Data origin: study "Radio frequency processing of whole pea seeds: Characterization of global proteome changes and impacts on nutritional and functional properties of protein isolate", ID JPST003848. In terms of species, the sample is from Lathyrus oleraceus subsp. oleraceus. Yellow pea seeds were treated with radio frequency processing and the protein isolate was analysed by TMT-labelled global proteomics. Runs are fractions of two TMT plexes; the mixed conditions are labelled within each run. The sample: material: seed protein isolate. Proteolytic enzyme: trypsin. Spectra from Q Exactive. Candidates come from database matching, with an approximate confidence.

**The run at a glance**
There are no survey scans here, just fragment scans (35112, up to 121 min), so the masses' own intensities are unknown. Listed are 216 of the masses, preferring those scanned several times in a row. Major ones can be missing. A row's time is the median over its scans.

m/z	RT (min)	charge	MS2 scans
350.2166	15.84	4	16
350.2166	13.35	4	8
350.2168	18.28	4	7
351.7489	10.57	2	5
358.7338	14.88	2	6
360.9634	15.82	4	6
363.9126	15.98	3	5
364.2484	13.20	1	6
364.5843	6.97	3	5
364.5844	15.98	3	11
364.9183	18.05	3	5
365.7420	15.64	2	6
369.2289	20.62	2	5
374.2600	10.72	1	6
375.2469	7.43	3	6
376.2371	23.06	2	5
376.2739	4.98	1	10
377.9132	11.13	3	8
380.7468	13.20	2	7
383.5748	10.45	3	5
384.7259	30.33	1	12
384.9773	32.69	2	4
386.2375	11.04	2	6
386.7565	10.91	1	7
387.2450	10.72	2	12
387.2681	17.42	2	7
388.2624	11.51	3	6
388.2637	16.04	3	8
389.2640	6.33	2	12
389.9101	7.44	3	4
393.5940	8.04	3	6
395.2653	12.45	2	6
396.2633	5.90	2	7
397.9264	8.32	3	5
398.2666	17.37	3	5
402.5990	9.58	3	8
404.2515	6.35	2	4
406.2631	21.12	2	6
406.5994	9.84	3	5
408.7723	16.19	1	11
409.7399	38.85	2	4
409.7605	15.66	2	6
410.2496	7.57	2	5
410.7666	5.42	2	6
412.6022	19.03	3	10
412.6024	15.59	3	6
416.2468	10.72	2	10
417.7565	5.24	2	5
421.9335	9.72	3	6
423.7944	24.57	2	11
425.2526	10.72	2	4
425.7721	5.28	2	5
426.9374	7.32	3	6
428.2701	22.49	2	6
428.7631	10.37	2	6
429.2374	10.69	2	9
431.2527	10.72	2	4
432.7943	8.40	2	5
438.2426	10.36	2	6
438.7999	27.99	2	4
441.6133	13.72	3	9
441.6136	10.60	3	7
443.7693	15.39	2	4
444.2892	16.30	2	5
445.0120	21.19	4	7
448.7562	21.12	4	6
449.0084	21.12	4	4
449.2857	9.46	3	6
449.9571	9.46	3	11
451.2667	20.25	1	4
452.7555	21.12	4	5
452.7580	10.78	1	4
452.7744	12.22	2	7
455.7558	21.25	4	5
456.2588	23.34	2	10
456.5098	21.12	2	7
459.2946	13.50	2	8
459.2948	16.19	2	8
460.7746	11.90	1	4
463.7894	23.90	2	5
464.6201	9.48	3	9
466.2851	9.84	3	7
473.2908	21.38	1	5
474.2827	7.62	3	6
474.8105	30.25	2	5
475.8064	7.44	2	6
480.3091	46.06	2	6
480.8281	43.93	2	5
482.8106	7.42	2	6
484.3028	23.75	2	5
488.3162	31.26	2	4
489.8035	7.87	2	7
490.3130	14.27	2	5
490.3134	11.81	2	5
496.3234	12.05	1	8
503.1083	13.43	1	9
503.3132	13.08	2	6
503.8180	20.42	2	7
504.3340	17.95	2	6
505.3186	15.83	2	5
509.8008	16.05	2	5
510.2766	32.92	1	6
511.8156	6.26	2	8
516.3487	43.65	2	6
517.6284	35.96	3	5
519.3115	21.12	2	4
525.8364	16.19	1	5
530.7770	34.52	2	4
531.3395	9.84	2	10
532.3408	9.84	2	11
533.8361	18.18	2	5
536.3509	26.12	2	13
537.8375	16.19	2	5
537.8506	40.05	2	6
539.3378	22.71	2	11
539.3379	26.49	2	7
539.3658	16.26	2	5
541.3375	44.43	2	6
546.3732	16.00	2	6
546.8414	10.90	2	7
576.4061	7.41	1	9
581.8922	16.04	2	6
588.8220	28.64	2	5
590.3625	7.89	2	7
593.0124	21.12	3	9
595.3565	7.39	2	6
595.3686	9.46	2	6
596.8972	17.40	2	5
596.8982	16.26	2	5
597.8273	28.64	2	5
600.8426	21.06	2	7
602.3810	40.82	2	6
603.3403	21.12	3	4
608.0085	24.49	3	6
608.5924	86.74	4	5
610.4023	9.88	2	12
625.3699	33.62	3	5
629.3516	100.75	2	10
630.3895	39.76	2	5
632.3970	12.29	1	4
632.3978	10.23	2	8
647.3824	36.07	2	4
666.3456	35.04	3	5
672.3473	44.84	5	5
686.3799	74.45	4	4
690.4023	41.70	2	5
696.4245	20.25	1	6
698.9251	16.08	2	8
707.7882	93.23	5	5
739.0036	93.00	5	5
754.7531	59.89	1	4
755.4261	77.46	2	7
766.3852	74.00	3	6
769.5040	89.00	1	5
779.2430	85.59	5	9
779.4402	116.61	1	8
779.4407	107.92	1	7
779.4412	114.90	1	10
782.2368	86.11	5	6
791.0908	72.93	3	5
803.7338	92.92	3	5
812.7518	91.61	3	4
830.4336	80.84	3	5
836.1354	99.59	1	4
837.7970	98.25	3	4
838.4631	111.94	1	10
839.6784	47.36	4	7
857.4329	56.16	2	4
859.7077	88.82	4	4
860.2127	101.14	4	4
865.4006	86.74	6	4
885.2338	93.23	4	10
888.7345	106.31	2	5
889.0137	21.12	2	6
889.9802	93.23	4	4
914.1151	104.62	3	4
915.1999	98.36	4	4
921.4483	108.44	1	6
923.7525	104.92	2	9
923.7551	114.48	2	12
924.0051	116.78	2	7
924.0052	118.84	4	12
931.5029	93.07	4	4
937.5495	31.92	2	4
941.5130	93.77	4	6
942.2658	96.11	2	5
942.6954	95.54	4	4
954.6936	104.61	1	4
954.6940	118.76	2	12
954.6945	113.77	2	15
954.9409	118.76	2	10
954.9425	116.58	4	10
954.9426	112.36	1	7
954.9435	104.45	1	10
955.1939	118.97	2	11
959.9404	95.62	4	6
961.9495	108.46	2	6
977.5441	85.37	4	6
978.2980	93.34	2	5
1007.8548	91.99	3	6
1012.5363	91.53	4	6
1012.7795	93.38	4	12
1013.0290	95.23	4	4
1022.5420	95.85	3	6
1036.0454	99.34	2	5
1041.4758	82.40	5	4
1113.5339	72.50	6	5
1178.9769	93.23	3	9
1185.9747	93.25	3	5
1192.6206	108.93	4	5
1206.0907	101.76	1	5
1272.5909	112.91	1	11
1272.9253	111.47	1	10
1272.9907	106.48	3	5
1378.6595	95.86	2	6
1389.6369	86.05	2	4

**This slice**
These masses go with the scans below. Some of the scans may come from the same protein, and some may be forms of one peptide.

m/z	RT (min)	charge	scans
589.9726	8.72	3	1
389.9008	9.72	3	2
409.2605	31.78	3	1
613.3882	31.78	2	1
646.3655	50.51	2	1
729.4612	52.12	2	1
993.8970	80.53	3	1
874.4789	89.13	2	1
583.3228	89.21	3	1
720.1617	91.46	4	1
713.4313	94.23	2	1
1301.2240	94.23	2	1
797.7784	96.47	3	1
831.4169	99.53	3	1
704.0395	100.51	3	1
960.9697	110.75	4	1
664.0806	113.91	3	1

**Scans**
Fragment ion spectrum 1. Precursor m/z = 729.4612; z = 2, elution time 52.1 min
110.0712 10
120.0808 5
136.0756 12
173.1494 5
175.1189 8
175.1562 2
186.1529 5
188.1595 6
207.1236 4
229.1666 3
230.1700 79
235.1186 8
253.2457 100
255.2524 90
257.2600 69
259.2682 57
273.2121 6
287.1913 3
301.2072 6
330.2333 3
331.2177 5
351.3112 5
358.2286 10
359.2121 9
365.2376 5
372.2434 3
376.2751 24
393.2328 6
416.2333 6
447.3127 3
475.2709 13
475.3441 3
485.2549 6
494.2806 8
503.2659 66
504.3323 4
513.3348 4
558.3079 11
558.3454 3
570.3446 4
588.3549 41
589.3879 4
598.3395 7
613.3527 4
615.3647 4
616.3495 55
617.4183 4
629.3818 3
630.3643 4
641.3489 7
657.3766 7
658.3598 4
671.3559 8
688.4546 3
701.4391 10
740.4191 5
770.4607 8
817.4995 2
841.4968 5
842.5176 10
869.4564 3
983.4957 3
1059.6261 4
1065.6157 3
Labelled peaks: 230.1700 intact tag, 273.2121 a1, 301.2072 b1, 372.2434 b2, 376.2751 y1, 504.3323 y2, 558.3079 b4, 617.4183 y3, 629.3818 a5, 657.3766 b5, 688.4546 y4, 770.4607 b6, 841.4968 b7, 1065.6157 b9-NH3
Leading candidate: [TMT6plex]-AAGEVLALQK[TMT6plex]
Probability: 90%
Apparently also in the isolation window: [TMT6plex]-YTFVENVK[TMT6plex] (2+, m/z 729.43): 475.3441 y2, 494.2806 b2, 589.3879 y3, 641.3489 b3, 740.4191 b4, 817.4995 y5, 869.4564 b5, 983.4957 b6

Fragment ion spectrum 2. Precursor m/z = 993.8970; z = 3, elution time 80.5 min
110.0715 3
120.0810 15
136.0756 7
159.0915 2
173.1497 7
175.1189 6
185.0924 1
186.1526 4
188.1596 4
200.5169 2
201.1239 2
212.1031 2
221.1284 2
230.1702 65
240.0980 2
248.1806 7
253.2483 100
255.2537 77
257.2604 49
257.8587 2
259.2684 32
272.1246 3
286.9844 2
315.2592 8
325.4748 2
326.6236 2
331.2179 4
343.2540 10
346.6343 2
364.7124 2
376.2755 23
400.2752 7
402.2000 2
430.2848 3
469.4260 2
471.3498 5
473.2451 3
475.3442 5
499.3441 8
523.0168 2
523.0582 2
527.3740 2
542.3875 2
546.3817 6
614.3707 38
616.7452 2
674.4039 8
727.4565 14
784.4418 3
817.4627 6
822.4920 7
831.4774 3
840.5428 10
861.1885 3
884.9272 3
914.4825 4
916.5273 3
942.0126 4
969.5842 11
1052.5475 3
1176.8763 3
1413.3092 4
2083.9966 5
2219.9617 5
Labelled peaks: 120.0810 imm F, 230.1702 intact tag, 272.1246 int. GVD, 315.2592 a1, 343.2540 b1, 376.2755 y1, 400.2752 b2, 471.3498 a3, 475.3442 y2, 499.3441 b3, 546.3817 y3, 614.3707 b4, 727.4565 b5, 784.4418 y10 2+, 822.4920 y5, 840.5428 b6, 942.0126 y13 2+, 969.5842 b7, 1052.5475 y7
Leading candidate: [TMT6plex]-LGVDIIEAGFPAASK[TMT6plex]DDFEAVK[TMT6plex]
Probability: 99%

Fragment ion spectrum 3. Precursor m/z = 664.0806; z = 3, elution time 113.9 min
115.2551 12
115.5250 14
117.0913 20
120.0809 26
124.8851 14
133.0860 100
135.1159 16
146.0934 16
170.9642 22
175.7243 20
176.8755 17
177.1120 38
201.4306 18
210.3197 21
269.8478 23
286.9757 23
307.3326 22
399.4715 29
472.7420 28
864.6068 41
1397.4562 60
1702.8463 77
Labelled peaks: no ion series assigned
Leading candidate: unidentified

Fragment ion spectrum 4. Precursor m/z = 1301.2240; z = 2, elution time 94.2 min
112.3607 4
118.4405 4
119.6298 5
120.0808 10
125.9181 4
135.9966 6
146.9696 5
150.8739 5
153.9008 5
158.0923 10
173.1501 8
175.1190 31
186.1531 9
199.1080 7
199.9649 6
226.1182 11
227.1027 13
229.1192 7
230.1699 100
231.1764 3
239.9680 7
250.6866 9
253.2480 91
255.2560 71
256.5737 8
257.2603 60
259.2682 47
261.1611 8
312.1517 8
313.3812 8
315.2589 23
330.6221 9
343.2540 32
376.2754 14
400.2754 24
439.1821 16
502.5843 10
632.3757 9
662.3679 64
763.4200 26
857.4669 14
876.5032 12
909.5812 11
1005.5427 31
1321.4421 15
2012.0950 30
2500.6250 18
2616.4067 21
Labelled peaks: 120.0808 imm F, 158.0923 y1-NH3, 175.1190 y1, 230.1699 intact tag, 315.2589 a1, 343.2540 b1, 400.2754 b2, 662.3679 b4, 763.4200 b5, 857.4669 y7, 876.5032 b6, 1005.5427 b7
Leading candidate: [TMT6plex]-LGFDTIELNVGSLGVPEETLLR
Probability: 90%

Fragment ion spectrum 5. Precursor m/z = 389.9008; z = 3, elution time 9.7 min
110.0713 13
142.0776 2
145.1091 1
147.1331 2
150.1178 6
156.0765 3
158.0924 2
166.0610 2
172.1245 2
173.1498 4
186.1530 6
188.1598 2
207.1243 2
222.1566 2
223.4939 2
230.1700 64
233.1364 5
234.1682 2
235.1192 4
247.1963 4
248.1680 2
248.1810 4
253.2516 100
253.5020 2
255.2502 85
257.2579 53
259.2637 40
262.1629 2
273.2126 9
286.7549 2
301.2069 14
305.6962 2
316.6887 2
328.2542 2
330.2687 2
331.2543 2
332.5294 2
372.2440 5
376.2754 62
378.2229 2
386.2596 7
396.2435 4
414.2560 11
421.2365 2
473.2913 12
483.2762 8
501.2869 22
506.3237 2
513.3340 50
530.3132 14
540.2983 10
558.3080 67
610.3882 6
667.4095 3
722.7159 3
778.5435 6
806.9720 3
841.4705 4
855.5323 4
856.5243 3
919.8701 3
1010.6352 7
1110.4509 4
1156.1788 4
Labelled peaks: 110.0713 imm H, 230.1700 intact tag, 305.6962 y3 2+, 376.2754 y1, 386.2596 a2, 396.2435 b2-H2O, 414.2560 b2, 421.2365 y6 2+, 473.2913 a3, 483.2762 b3-H2O, 501.2869 b3, 513.3340 y2, 530.3132 a4, 540.2983 b4-H2O, 558.3080 b4, 610.3882 y3, 667.4095 y4, 841.4705 y6
Leading candidate: [TMT6plex]-PSSGPHK[TMT6plex]
Probability: 99%

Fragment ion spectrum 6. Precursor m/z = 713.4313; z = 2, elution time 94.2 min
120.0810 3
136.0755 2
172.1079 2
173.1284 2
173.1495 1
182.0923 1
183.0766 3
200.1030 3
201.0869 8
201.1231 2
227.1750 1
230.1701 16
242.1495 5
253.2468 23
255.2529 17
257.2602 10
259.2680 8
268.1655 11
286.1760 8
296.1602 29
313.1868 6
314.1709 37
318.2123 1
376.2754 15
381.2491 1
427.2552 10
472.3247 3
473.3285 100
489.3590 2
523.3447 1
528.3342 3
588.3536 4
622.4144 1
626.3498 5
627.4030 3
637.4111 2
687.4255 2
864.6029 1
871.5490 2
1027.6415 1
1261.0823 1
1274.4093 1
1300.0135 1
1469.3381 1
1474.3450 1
Labelled peaks: 172.1079 int. QA-CO, 173.1284 int. SL-CO, 183.0766 b2-H2O, 200.1030 int. QA, 201.0869 b2, 201.1231 int. SL, 227.1750 int. LL, 230.1701 intact tag, 242.1495 int. LQ, 286.1760 a3, 296.1602 b3-H2O, 313.1868 int. LQA, 314.1709 b3, 376.2754 y1, 427.2552 b4, 473.3285 y2, 588.3536 y3, 626.3498 b6, 687.4255 y4, 871.5490 y6
Leading candidate: [Acetyl]-ASLLQAIVDPK[TMT6plex]
Probability: 99%

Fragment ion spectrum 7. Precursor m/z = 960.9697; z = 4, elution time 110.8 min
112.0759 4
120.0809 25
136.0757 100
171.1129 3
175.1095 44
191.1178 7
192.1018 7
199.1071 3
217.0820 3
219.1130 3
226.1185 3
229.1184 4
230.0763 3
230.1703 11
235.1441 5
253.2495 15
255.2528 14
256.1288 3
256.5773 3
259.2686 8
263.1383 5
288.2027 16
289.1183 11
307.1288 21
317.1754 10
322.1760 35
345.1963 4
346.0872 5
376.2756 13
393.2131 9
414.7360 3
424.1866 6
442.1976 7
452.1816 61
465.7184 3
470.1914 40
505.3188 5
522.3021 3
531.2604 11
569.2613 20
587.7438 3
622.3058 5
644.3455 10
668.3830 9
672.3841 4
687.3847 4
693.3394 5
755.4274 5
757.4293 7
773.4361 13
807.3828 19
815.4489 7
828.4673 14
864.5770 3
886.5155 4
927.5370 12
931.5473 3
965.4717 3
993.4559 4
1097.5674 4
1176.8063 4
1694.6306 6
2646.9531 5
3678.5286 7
Labelled peaks: 120.0809 imm F, 136.0757 imm Y, 230.1703 intact tag, 345.1963 b1, 346.0872 int. DDD, 522.3021 y4, 622.3058 b3, 693.3394 b4, 807.3828 b5, 965.4717 a6, 993.4559 b6, 1097.5674 y9
Leading candidate: [TMT6plex]-DYNANWM[Oxidation]SAVEILDDDIYLGAENSFNLFTVR
Probability: 60%
Not ruled out: none of these (prob. 40%)

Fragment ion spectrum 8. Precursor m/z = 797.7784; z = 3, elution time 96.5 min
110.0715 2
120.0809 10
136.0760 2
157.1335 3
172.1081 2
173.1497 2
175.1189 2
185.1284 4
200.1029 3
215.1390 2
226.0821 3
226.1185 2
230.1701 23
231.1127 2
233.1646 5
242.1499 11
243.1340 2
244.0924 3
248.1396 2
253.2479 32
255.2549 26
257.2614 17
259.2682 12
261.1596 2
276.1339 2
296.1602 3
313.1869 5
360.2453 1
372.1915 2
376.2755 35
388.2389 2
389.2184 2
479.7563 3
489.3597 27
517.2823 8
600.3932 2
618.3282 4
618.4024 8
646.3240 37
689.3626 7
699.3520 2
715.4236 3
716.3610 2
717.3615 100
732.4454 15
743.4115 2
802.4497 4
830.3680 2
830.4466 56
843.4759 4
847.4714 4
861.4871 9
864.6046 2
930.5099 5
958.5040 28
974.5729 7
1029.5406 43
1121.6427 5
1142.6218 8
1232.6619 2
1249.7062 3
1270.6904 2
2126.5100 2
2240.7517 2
Labelled peaks: 120.0809 imm F, 157.1335 int. AL-CO, 172.1081 int. QA-CO, 185.1284 int. AL, 200.1029 int. QA, 215.1390 int. LE-CO, 226.0821 int. EN-H2O, 230.1701 intact tag, 233.1646 int. FL-CO, 242.1499 int. LQ, 243.1340 int. LE, 244.0924 int. EN, 248.1396 int. QF-CO, 261.1596 int. FL, 276.1339 int. QF, 313.1869 int. ALQ, 360.2453 a2, 376.2755 y1, 388.2389 b2, 389.2184 int. LQF, 489.3597 y2, 517.2823 b3, 600.3932 y3-H2O, 618.3282 a4, 618.4024 y3, 646.3240 b4, 689.3626 a5, 699.3520 b5-H2O, 715.4236 y4-NH3, 717.3615 b5, 732.4454 y4, 802.4497 a6, 830.4466 b6, 843.4759 y5-H2O, 861.4871 y5, 930.5099 a7, 958.5040 b7, 974.5729 y6, 1029.5406 b8, 1121.6427 y7, 1142.6218 b9, 1232.6619 y8-NH3, 1249.7062 y8, 1270.6904 b10
Leading candidate: [TMT6plex]-GTEEALQALQFLENELK[TMT6plex]
Probability: 99%

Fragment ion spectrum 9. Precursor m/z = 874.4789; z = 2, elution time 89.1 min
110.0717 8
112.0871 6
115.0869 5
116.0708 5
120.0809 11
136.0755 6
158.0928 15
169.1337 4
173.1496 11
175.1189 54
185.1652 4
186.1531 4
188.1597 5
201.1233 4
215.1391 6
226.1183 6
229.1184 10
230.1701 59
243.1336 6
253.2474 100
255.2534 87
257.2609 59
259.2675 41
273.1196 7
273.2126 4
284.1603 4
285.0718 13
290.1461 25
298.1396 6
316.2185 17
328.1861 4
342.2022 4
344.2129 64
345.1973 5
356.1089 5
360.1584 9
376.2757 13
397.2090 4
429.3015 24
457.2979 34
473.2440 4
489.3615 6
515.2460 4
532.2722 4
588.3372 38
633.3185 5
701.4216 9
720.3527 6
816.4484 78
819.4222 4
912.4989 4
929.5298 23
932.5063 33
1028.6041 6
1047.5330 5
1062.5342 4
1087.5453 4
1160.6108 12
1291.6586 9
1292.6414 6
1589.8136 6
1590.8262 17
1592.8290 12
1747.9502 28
Labelled peaks: 112.0871 imm R-NH3, 158.0928 y1-NH3, 175.1189 y1, 201.1233 int. LD-CO, 215.1391 int. TL, 229.1184 int. LD, 230.1701 intact tag, 243.1336 int. LE, 273.1196 y2-NH3, 290.1461 y2, 316.2185 a1, 328.1861 int. DLV, 342.2022 int. LDL, 344.2129 b1, 360.1584 int. MLD, 429.3015 a2, 457.2979 b2, 473.2440 int. LMLD, 515.2460 y4-NH3, 532.2722 y4, 588.3372 b3, 633.3185 y5, 701.4216 b4, 720.3527 y6, 816.4484 b5, 819.4222 y7, 912.4989 b6-NH3, 929.5298 b6, 932.5063 y8, 1028.6041 b7, 1047.5330 y9, 1160.6108 y10, 1291.6586 y11, 1747.9502 precursor
Leading candidate: [TMT6plex]-NLMLDLVSTLEDR
Probability: 99%

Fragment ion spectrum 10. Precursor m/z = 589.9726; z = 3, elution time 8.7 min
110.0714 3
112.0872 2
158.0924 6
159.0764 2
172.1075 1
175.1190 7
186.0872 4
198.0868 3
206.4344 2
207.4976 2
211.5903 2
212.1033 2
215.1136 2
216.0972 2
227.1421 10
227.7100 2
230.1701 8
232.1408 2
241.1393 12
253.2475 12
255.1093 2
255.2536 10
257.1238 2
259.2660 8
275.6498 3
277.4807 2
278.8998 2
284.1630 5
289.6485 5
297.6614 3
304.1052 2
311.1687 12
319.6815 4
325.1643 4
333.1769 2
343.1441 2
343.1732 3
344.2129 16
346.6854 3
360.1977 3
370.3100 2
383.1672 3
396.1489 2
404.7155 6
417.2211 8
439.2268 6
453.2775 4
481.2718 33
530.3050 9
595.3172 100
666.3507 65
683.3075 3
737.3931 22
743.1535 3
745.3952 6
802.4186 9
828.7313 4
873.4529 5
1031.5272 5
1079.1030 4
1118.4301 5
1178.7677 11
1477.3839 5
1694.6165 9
Labelled peaks: 110.0714 imm H, 112.0872 imm R-NH3, 158.0924 y1-NH3, 159.0764 int. AS, 175.1190 y1, 186.0872 int. NA, 198.0868 int. NT-H2O, 215.1136 y2-NH3, 216.0972 int. NT, 230.1701 intact tag, 232.1408 y2, 241.1393 b2 2+, 257.1238 int. NAA, 289.6485 b3-NH3 2+, 325.1643 b4-NH3 2+, 343.1732 y3-NH3, 344.2129 b1, 360.1977 y3, 404.7155 b6 2+, 417.2211 y4, 439.2268 b7-H2O 2+, 453.2775 a2, 481.2718 b2, 530.3050 y5, 595.3172 b3, 666.3507 b4, 737.3931 b5, 745.3952 y7, 802.4186 y8, 873.4529 y9, 1031.5272 y11
Leading candidate: [TMT6plex]-NHNAAASAGNTLGQGR
Probability: 99%

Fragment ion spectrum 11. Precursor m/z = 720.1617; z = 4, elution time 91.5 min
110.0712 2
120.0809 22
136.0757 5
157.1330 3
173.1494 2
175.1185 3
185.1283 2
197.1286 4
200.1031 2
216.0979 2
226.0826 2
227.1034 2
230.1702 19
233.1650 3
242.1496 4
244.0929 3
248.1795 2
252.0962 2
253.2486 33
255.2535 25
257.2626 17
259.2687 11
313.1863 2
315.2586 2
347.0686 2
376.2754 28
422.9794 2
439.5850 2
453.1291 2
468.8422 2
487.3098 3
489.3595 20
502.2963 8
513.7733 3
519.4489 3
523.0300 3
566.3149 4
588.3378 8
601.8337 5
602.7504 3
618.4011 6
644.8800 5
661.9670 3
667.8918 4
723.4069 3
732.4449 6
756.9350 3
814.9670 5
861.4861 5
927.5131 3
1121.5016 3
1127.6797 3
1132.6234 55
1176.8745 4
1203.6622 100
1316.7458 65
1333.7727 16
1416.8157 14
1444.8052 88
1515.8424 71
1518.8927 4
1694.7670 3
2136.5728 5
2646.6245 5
Against scan 8, this peptide measures about 486.30 Da heavier. Recurring here: that scan's y1, y2, y3, y4 and y5. Moved by the same mass: scan 8's b4 to 1132.6234 (b6 here), b5 to 1203.6622 (b7 here), b6 to 1316.7458 (b8 here), b7 to 1444.8052 (b9 here), b8 to 1515.8424 (b10 here).
Labelled peaks: 120.0809 imm F, 157.1330 int. AL-CO, 185.1283 int. AL, 200.1031 int. QA, 216.0979 int. EN-CO, 226.0826 int. EN-H2O, 230.1702 intact tag, 242.1496 int. LQ, 244.0929 int. EN, 313.1863 int. ALQ, 376.2754 y1, 489.3595 y2, 502.2963 b5 2+, 618.4011 y3, 732.4449 y4, 814.9670 b11 2+, 861.4861 y5, 1132.6234 b6, 1203.6622 b7, 1316.7458 b8, 1416.8157 a9, 1444.8052 b9, 1515.8424 b10
Leading candidate: [TMT6plex]-EK[TMT6plex]GTEEALQALQFLENELK[TMT6plex]
Probability: 99%

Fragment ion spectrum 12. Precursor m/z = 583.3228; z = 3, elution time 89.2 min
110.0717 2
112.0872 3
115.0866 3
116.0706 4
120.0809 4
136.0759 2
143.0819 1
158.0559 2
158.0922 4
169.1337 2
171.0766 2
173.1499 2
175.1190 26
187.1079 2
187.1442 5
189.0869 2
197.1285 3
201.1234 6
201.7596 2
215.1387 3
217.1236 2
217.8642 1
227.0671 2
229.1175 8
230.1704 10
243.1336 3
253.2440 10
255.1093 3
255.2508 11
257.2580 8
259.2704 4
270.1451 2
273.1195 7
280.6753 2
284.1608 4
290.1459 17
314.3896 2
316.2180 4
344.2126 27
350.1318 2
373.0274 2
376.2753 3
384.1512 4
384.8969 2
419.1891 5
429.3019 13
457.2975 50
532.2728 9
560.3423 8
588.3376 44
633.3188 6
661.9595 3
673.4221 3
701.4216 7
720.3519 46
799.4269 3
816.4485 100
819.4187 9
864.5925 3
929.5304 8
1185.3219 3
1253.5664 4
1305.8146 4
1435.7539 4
The same neutral mass as scan 9, at another charge and at about the same time. Shared peaks include scan 9's b5, b6, y1, y2, y4, y5, y6 and y7.
Labelled peaks: 112.0872 imm R-NH3, 158.0922 y1-NH3, 171.0766 int. ST-H2O, 175.1190 y1, 187.1079 int. VS, 187.1442 int. TL-CO, 189.0869 int. ST, 197.1285 int. TL-H2O, 201.1234 int. LD-CO, 215.1387 int. TL, 229.1175 int. LD, 230.1704 intact tag, 243.1336 int. LE, 273.1195 y2-NH3, 290.1459 y2, 316.2180 a1, 344.2126 b1, 419.1891 y3, 429.3019 a2, 457.2975 b2, 532.2728 y4, 560.3423 a3, 588.3376 b3, 633.3188 y5, 673.4221 a4, 701.4216 b4, 720.3519 y6, 799.4269 b5-NH3, 816.4485 b5, 819.4187 y7, 929.5304 b6
Leading candidate: [TMT6plex]-NLMLDLVSTLEDR
Probability: 99%

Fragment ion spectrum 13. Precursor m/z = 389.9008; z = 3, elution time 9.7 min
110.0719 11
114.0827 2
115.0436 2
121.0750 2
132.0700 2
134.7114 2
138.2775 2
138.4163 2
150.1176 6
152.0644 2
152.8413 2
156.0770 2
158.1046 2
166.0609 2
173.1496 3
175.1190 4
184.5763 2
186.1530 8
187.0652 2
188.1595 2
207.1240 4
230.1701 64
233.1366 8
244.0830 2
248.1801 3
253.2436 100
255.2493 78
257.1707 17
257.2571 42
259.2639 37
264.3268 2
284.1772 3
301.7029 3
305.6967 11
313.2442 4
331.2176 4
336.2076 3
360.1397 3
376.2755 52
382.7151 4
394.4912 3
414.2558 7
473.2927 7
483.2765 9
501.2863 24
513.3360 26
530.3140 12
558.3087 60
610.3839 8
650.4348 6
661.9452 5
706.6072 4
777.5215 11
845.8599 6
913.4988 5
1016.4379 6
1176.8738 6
Same precursor as scan 5 and at about the same time. The peaks in common include scan 5's b2, b3, b4, y1, y2, y3 and y3 2+.
Labelled peaks: 110.0719 imm H, 230.1701 intact tag, 257.1707 y2 2+, 305.6967 y3 2+, 376.2755 y1, 414.2558 b2, 473.2927 a3, 483.2765 b3-H2O, 501.2863 b3, 513.3360 y2, 530.3140 a4, 558.3087 b4, 610.3839 y3
Leading candidate: [TMT6plex]-PSSGPHK[TMT6plex]
Probability: 95%

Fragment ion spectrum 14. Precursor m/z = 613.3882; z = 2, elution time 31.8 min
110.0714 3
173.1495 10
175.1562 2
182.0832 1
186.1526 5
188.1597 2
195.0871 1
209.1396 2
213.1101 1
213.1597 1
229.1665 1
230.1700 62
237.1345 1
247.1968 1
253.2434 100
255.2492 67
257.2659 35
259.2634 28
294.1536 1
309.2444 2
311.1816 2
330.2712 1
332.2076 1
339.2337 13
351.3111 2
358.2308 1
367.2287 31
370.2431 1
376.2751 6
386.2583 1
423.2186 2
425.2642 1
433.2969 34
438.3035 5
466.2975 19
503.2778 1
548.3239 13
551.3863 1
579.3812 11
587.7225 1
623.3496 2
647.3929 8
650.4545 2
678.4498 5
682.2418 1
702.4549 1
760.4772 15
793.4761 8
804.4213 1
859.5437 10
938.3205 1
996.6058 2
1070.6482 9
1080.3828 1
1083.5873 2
Labelled peaks: 110.0714 imm H, 230.1700 intact tag, 339.2337 a1, 367.2287 b1, 376.2751 y1, 433.2969 y2, 438.3035 a2, 466.2975 b2, 548.3239 y3, 551.3863 a3, 579.3812 b3, 647.3929 y4, 650.4545 a4, 678.4498 b4, 760.4772 y5, 793.4761 b5, 859.5437 y6
Leading candidate: [TMT6plex]-HVLVDGK[TMT6plex]
Probability: 99%

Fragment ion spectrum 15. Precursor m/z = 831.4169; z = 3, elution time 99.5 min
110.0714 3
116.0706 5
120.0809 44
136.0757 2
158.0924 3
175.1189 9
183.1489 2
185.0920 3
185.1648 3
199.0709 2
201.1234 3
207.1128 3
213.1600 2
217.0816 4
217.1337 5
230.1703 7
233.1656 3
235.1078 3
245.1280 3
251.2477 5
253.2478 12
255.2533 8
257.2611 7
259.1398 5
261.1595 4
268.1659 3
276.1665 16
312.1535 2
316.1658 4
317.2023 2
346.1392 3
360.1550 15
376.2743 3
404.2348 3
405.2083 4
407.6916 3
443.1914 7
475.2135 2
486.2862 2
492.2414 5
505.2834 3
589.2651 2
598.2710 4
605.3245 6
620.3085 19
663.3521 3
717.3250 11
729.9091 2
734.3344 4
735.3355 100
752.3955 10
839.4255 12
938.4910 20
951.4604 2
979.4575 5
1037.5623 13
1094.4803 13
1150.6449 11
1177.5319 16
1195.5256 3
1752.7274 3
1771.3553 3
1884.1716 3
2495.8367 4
Labelled peaks: 120.0809 imm F, 158.0924 y1-NH3, 175.1189 y1, 185.1648 int. LV-CO, 199.0709 int. TD-H2O, 201.1234 int. IS, 207.1128 int. SF-CO, 213.1600 int. LV, 217.0816 int. TD, 217.1337 int. PF-CO, 230.1703 intact tag, 233.1656 int. FL-CO, 235.1078 int. SF, 245.1280 int. PF, 259.1398 y2-NH3, 261.1595 int. FL, 276.1665 y2, 317.2023 b1, 360.1550 int. DPF, 404.2348 b2, 405.2083 y3, 475.2135 y4-NH3, 492.2414 y4, 505.2834 b3, 605.3245 y5, 620.3085 b4, 717.3250 b5-H2O, 735.3355 b5, 752.3955 y6, 839.4255 y7, 938.4910 y8, 951.4604 a7, 979.4575 b7, 1037.5623 y9, 1094.4803 b8, 1150.6449 y10, 1195.5256 b9
Leading candidate: [TMT6plex]-SSTDDPFDTFLVVSFISETR
Probability: 99%

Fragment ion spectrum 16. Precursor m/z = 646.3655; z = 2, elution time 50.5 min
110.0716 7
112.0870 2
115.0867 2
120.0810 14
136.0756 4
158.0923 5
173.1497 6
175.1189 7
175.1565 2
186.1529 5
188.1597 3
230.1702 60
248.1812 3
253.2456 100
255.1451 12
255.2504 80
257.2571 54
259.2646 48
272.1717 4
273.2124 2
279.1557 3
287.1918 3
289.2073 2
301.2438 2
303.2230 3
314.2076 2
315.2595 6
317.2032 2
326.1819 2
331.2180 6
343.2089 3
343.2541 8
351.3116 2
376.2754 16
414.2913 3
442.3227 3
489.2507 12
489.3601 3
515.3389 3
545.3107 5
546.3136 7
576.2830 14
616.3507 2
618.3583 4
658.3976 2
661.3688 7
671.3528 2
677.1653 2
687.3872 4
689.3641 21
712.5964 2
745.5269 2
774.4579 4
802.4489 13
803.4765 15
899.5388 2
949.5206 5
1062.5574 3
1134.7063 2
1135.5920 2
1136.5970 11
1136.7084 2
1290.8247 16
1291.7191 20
Labelled peaks: 112.0870 imm R-NH3, 120.0810 imm F, 158.0923 y1-NH3, 175.1189 y1, 230.1702 intact tag, 255.1451 y2-NH3, 272.1717 y2, 289.2073 a1, 317.2032 b1, 326.1819 y3-NH3, 343.2089 y3, 489.2507 b3, 576.2830 b4, 661.3688 a5, 671.3528 b5-H2O, 689.3641 b5, 774.4579 a6, 802.4489 b6, 803.4765 y7, 949.5206 b7, 1291.7191 precursor
Leading candidate: [TMT6plex]-SGDSILFAPR
Probability: 99%

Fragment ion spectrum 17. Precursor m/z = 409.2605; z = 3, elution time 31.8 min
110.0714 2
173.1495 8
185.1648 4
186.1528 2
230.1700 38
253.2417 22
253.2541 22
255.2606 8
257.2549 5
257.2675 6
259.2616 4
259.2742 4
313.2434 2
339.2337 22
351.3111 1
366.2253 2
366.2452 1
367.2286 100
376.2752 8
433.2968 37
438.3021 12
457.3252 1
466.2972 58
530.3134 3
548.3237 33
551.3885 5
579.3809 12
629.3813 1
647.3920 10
Same neutral mass as scan 14, in a different charge state and at about the same time. Shared peaks include that scan's b1, b2, b3, y1, y2, y3 and y4.
Labelled peaks: 110.0714 imm H, 230.1700 intact tag, 339.2337 a1, 367.2286 b1, 376.2752 y1, 433.2968 y2, 438.3021 a2, 466.2972 b2, 530.3134 y3-H2O, 548.3237 y3, 551.3885 a3, 579.3809 b3, 629.3813 y4-H2O, 647.3920 y4
Leading candidate: [TMT6plex]-HVLVDGK[TMT6plex]
Probability: 99%

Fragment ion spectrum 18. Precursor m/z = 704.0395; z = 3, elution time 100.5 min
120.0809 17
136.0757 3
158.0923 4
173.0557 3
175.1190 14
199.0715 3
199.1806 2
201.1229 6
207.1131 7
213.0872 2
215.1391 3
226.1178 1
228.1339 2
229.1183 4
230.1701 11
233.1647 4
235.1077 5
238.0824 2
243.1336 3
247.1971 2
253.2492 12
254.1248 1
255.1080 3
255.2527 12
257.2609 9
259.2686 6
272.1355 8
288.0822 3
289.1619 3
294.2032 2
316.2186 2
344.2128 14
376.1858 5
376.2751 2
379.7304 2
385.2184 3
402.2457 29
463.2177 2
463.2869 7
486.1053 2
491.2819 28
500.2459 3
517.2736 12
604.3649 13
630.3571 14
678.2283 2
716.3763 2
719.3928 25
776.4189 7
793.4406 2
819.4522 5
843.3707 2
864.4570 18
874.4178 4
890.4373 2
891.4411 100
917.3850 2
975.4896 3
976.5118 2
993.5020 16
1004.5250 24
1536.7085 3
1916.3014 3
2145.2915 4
Labelled peaks: 120.0809 imm F, 158.0923 y1-NH3, 173.0557 int. DG, 175.1190 y1, 201.1229 int. LD-CO, 207.1131 int. SF-CO, 215.1391 int. IE-CO, 228.1339 int. LN, 229.1183 int. LD, 230.1701 intact tag, 235.1077 int. SF, 243.1336 int. IE, 272.1355 y2-NH3, 288.0822 int. DGD, 289.1619 y2, 316.2186 a1, 344.2128 b1, 376.1858 int. FLD, 385.2184 y3-NH3, 402.2457 y3, 463.2177 int. SFLD, 463.2869 a2, 491.2819 b2, 500.2459 y4-NH3, 517.2736 y4, 604.3649 b3, 630.3571 y5, 719.3928 b4, 776.4189 b5, 864.4570 y7, 874.4178 b6-NH3, 891.4411 b6, 975.4896 y8-H2O, 993.5020 y8, 1004.5250 b7
Leading candidate: [TMT6plex]-NFLDGDLIESFLDLNR
Probability: 99%

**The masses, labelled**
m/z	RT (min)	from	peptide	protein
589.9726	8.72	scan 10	[TMT6plex]-NHNAAASAGNTLGQGR	Late embryogenesis abundant group 1 protein (A0A8J9T0C6)
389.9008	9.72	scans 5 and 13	[TMT6plex]-PSSGPHK[TMT6plex]	40S ribosomal protein S4 (A0A9D4VXD6)
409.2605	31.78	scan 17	[TMT6plex]-HVLVDGK[TMT6plex]	40S ribosomal protein S4 (A0A9D4VXD6)
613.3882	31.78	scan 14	[TMT6plex]-HVLVDGK[TMT6plex]	40S ribosomal protein S4 (A0A9D4VXD6)
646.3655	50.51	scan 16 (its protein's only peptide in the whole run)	[TMT6plex]-SGDSILFAPR	Xaa-Pro dipeptidase (A0A9D4VI62) (rests on one peptide)
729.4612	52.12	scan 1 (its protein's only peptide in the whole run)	[TMT6plex]-AAGEVLALQK[TMT6plex]	Glucose-6-phosphate isomerase (A0A9D5BAR9) (rests on one peptide)
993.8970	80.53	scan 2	[TMT6plex]-LGVDIIEAGFPAASK[TMT6plex]DDFEAVK[TMT6plex]	2-isopropylmalate synthase (A0A9D5ABN5)
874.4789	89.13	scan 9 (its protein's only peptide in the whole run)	[TMT6plex]-NLMLDLVSTLEDR	Red chlorophyll catabolite reductase (A0A9D4Y5M4) (rests on one peptide)
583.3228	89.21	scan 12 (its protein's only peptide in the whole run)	[TMT6plex]-NLMLDLVSTLEDR	Red chlorophyll catabolite reductase (A0A9D4Y5M4) (rests on one peptide)
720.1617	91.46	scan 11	[TMT6plex]-EK[TMT6plex]GTEEALQALQFLENELK[TMT6plex]	glutathione transferase (A0A9D4VYB3)
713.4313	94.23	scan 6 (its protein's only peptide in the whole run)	[Acetyl]-ASLLQAIVDPK[TMT6plex]	Cytochrome b-c1 complex subunit 7 (A0A9D4W0N2) (rests on one peptide)
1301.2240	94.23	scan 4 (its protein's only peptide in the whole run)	[TMT6plex]-LGFDTIELNVGSLGVPEETLLR	Protein HEAT-STRESS-ASSOCIATED 32 (A0A9D4ZXX5) (rests on one peptide)
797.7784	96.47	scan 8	[TMT6plex]-GTEEALQALQFLENELK[TMT6plex]	glutathione transferase (A0A9D4VYB3)
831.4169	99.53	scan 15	[TMT6plex]-SSTDDPFDTFLVVSFISETR	DNA damage-binding protein 1 (A0A9D4VKK3)
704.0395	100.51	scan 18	[TMT6plex]-NFLDGDLIESFLDLNR	DNA damage-binding protein 1 (A0A9D4VKK3)
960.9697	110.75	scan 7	[TMT6plex]-DYNANWM[Oxidation]SAVEILDDDIYLGAENSFNLFTVR (uncertain)	DNA damage-binding protein 1 (A0A9D4VKK3), if the peptide is right
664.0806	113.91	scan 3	no label	-

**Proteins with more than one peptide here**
- Scans 5, 13, 14 and 17: 2 peptides of 40S ribosomal protein S4 (KIW84_076768, A0A9D4VXD6). These scans cover residues 56-62 and 94-100 of its 289 residues.
- Scans 8 and 11: 2 peptides of glutathione transferase (KIW84_076607, A0A9D4VYB3). These scans cover residues 127-145 of its 226 residues.
- Scans 15 and 18: 2 peptides of DNA damage-binding protein 1 (KIW84_071575, A0A9D4VKK3). These scans cover residues 407-426 and 1046-1061 of its 1089 residues. Scan 7 may belong here too.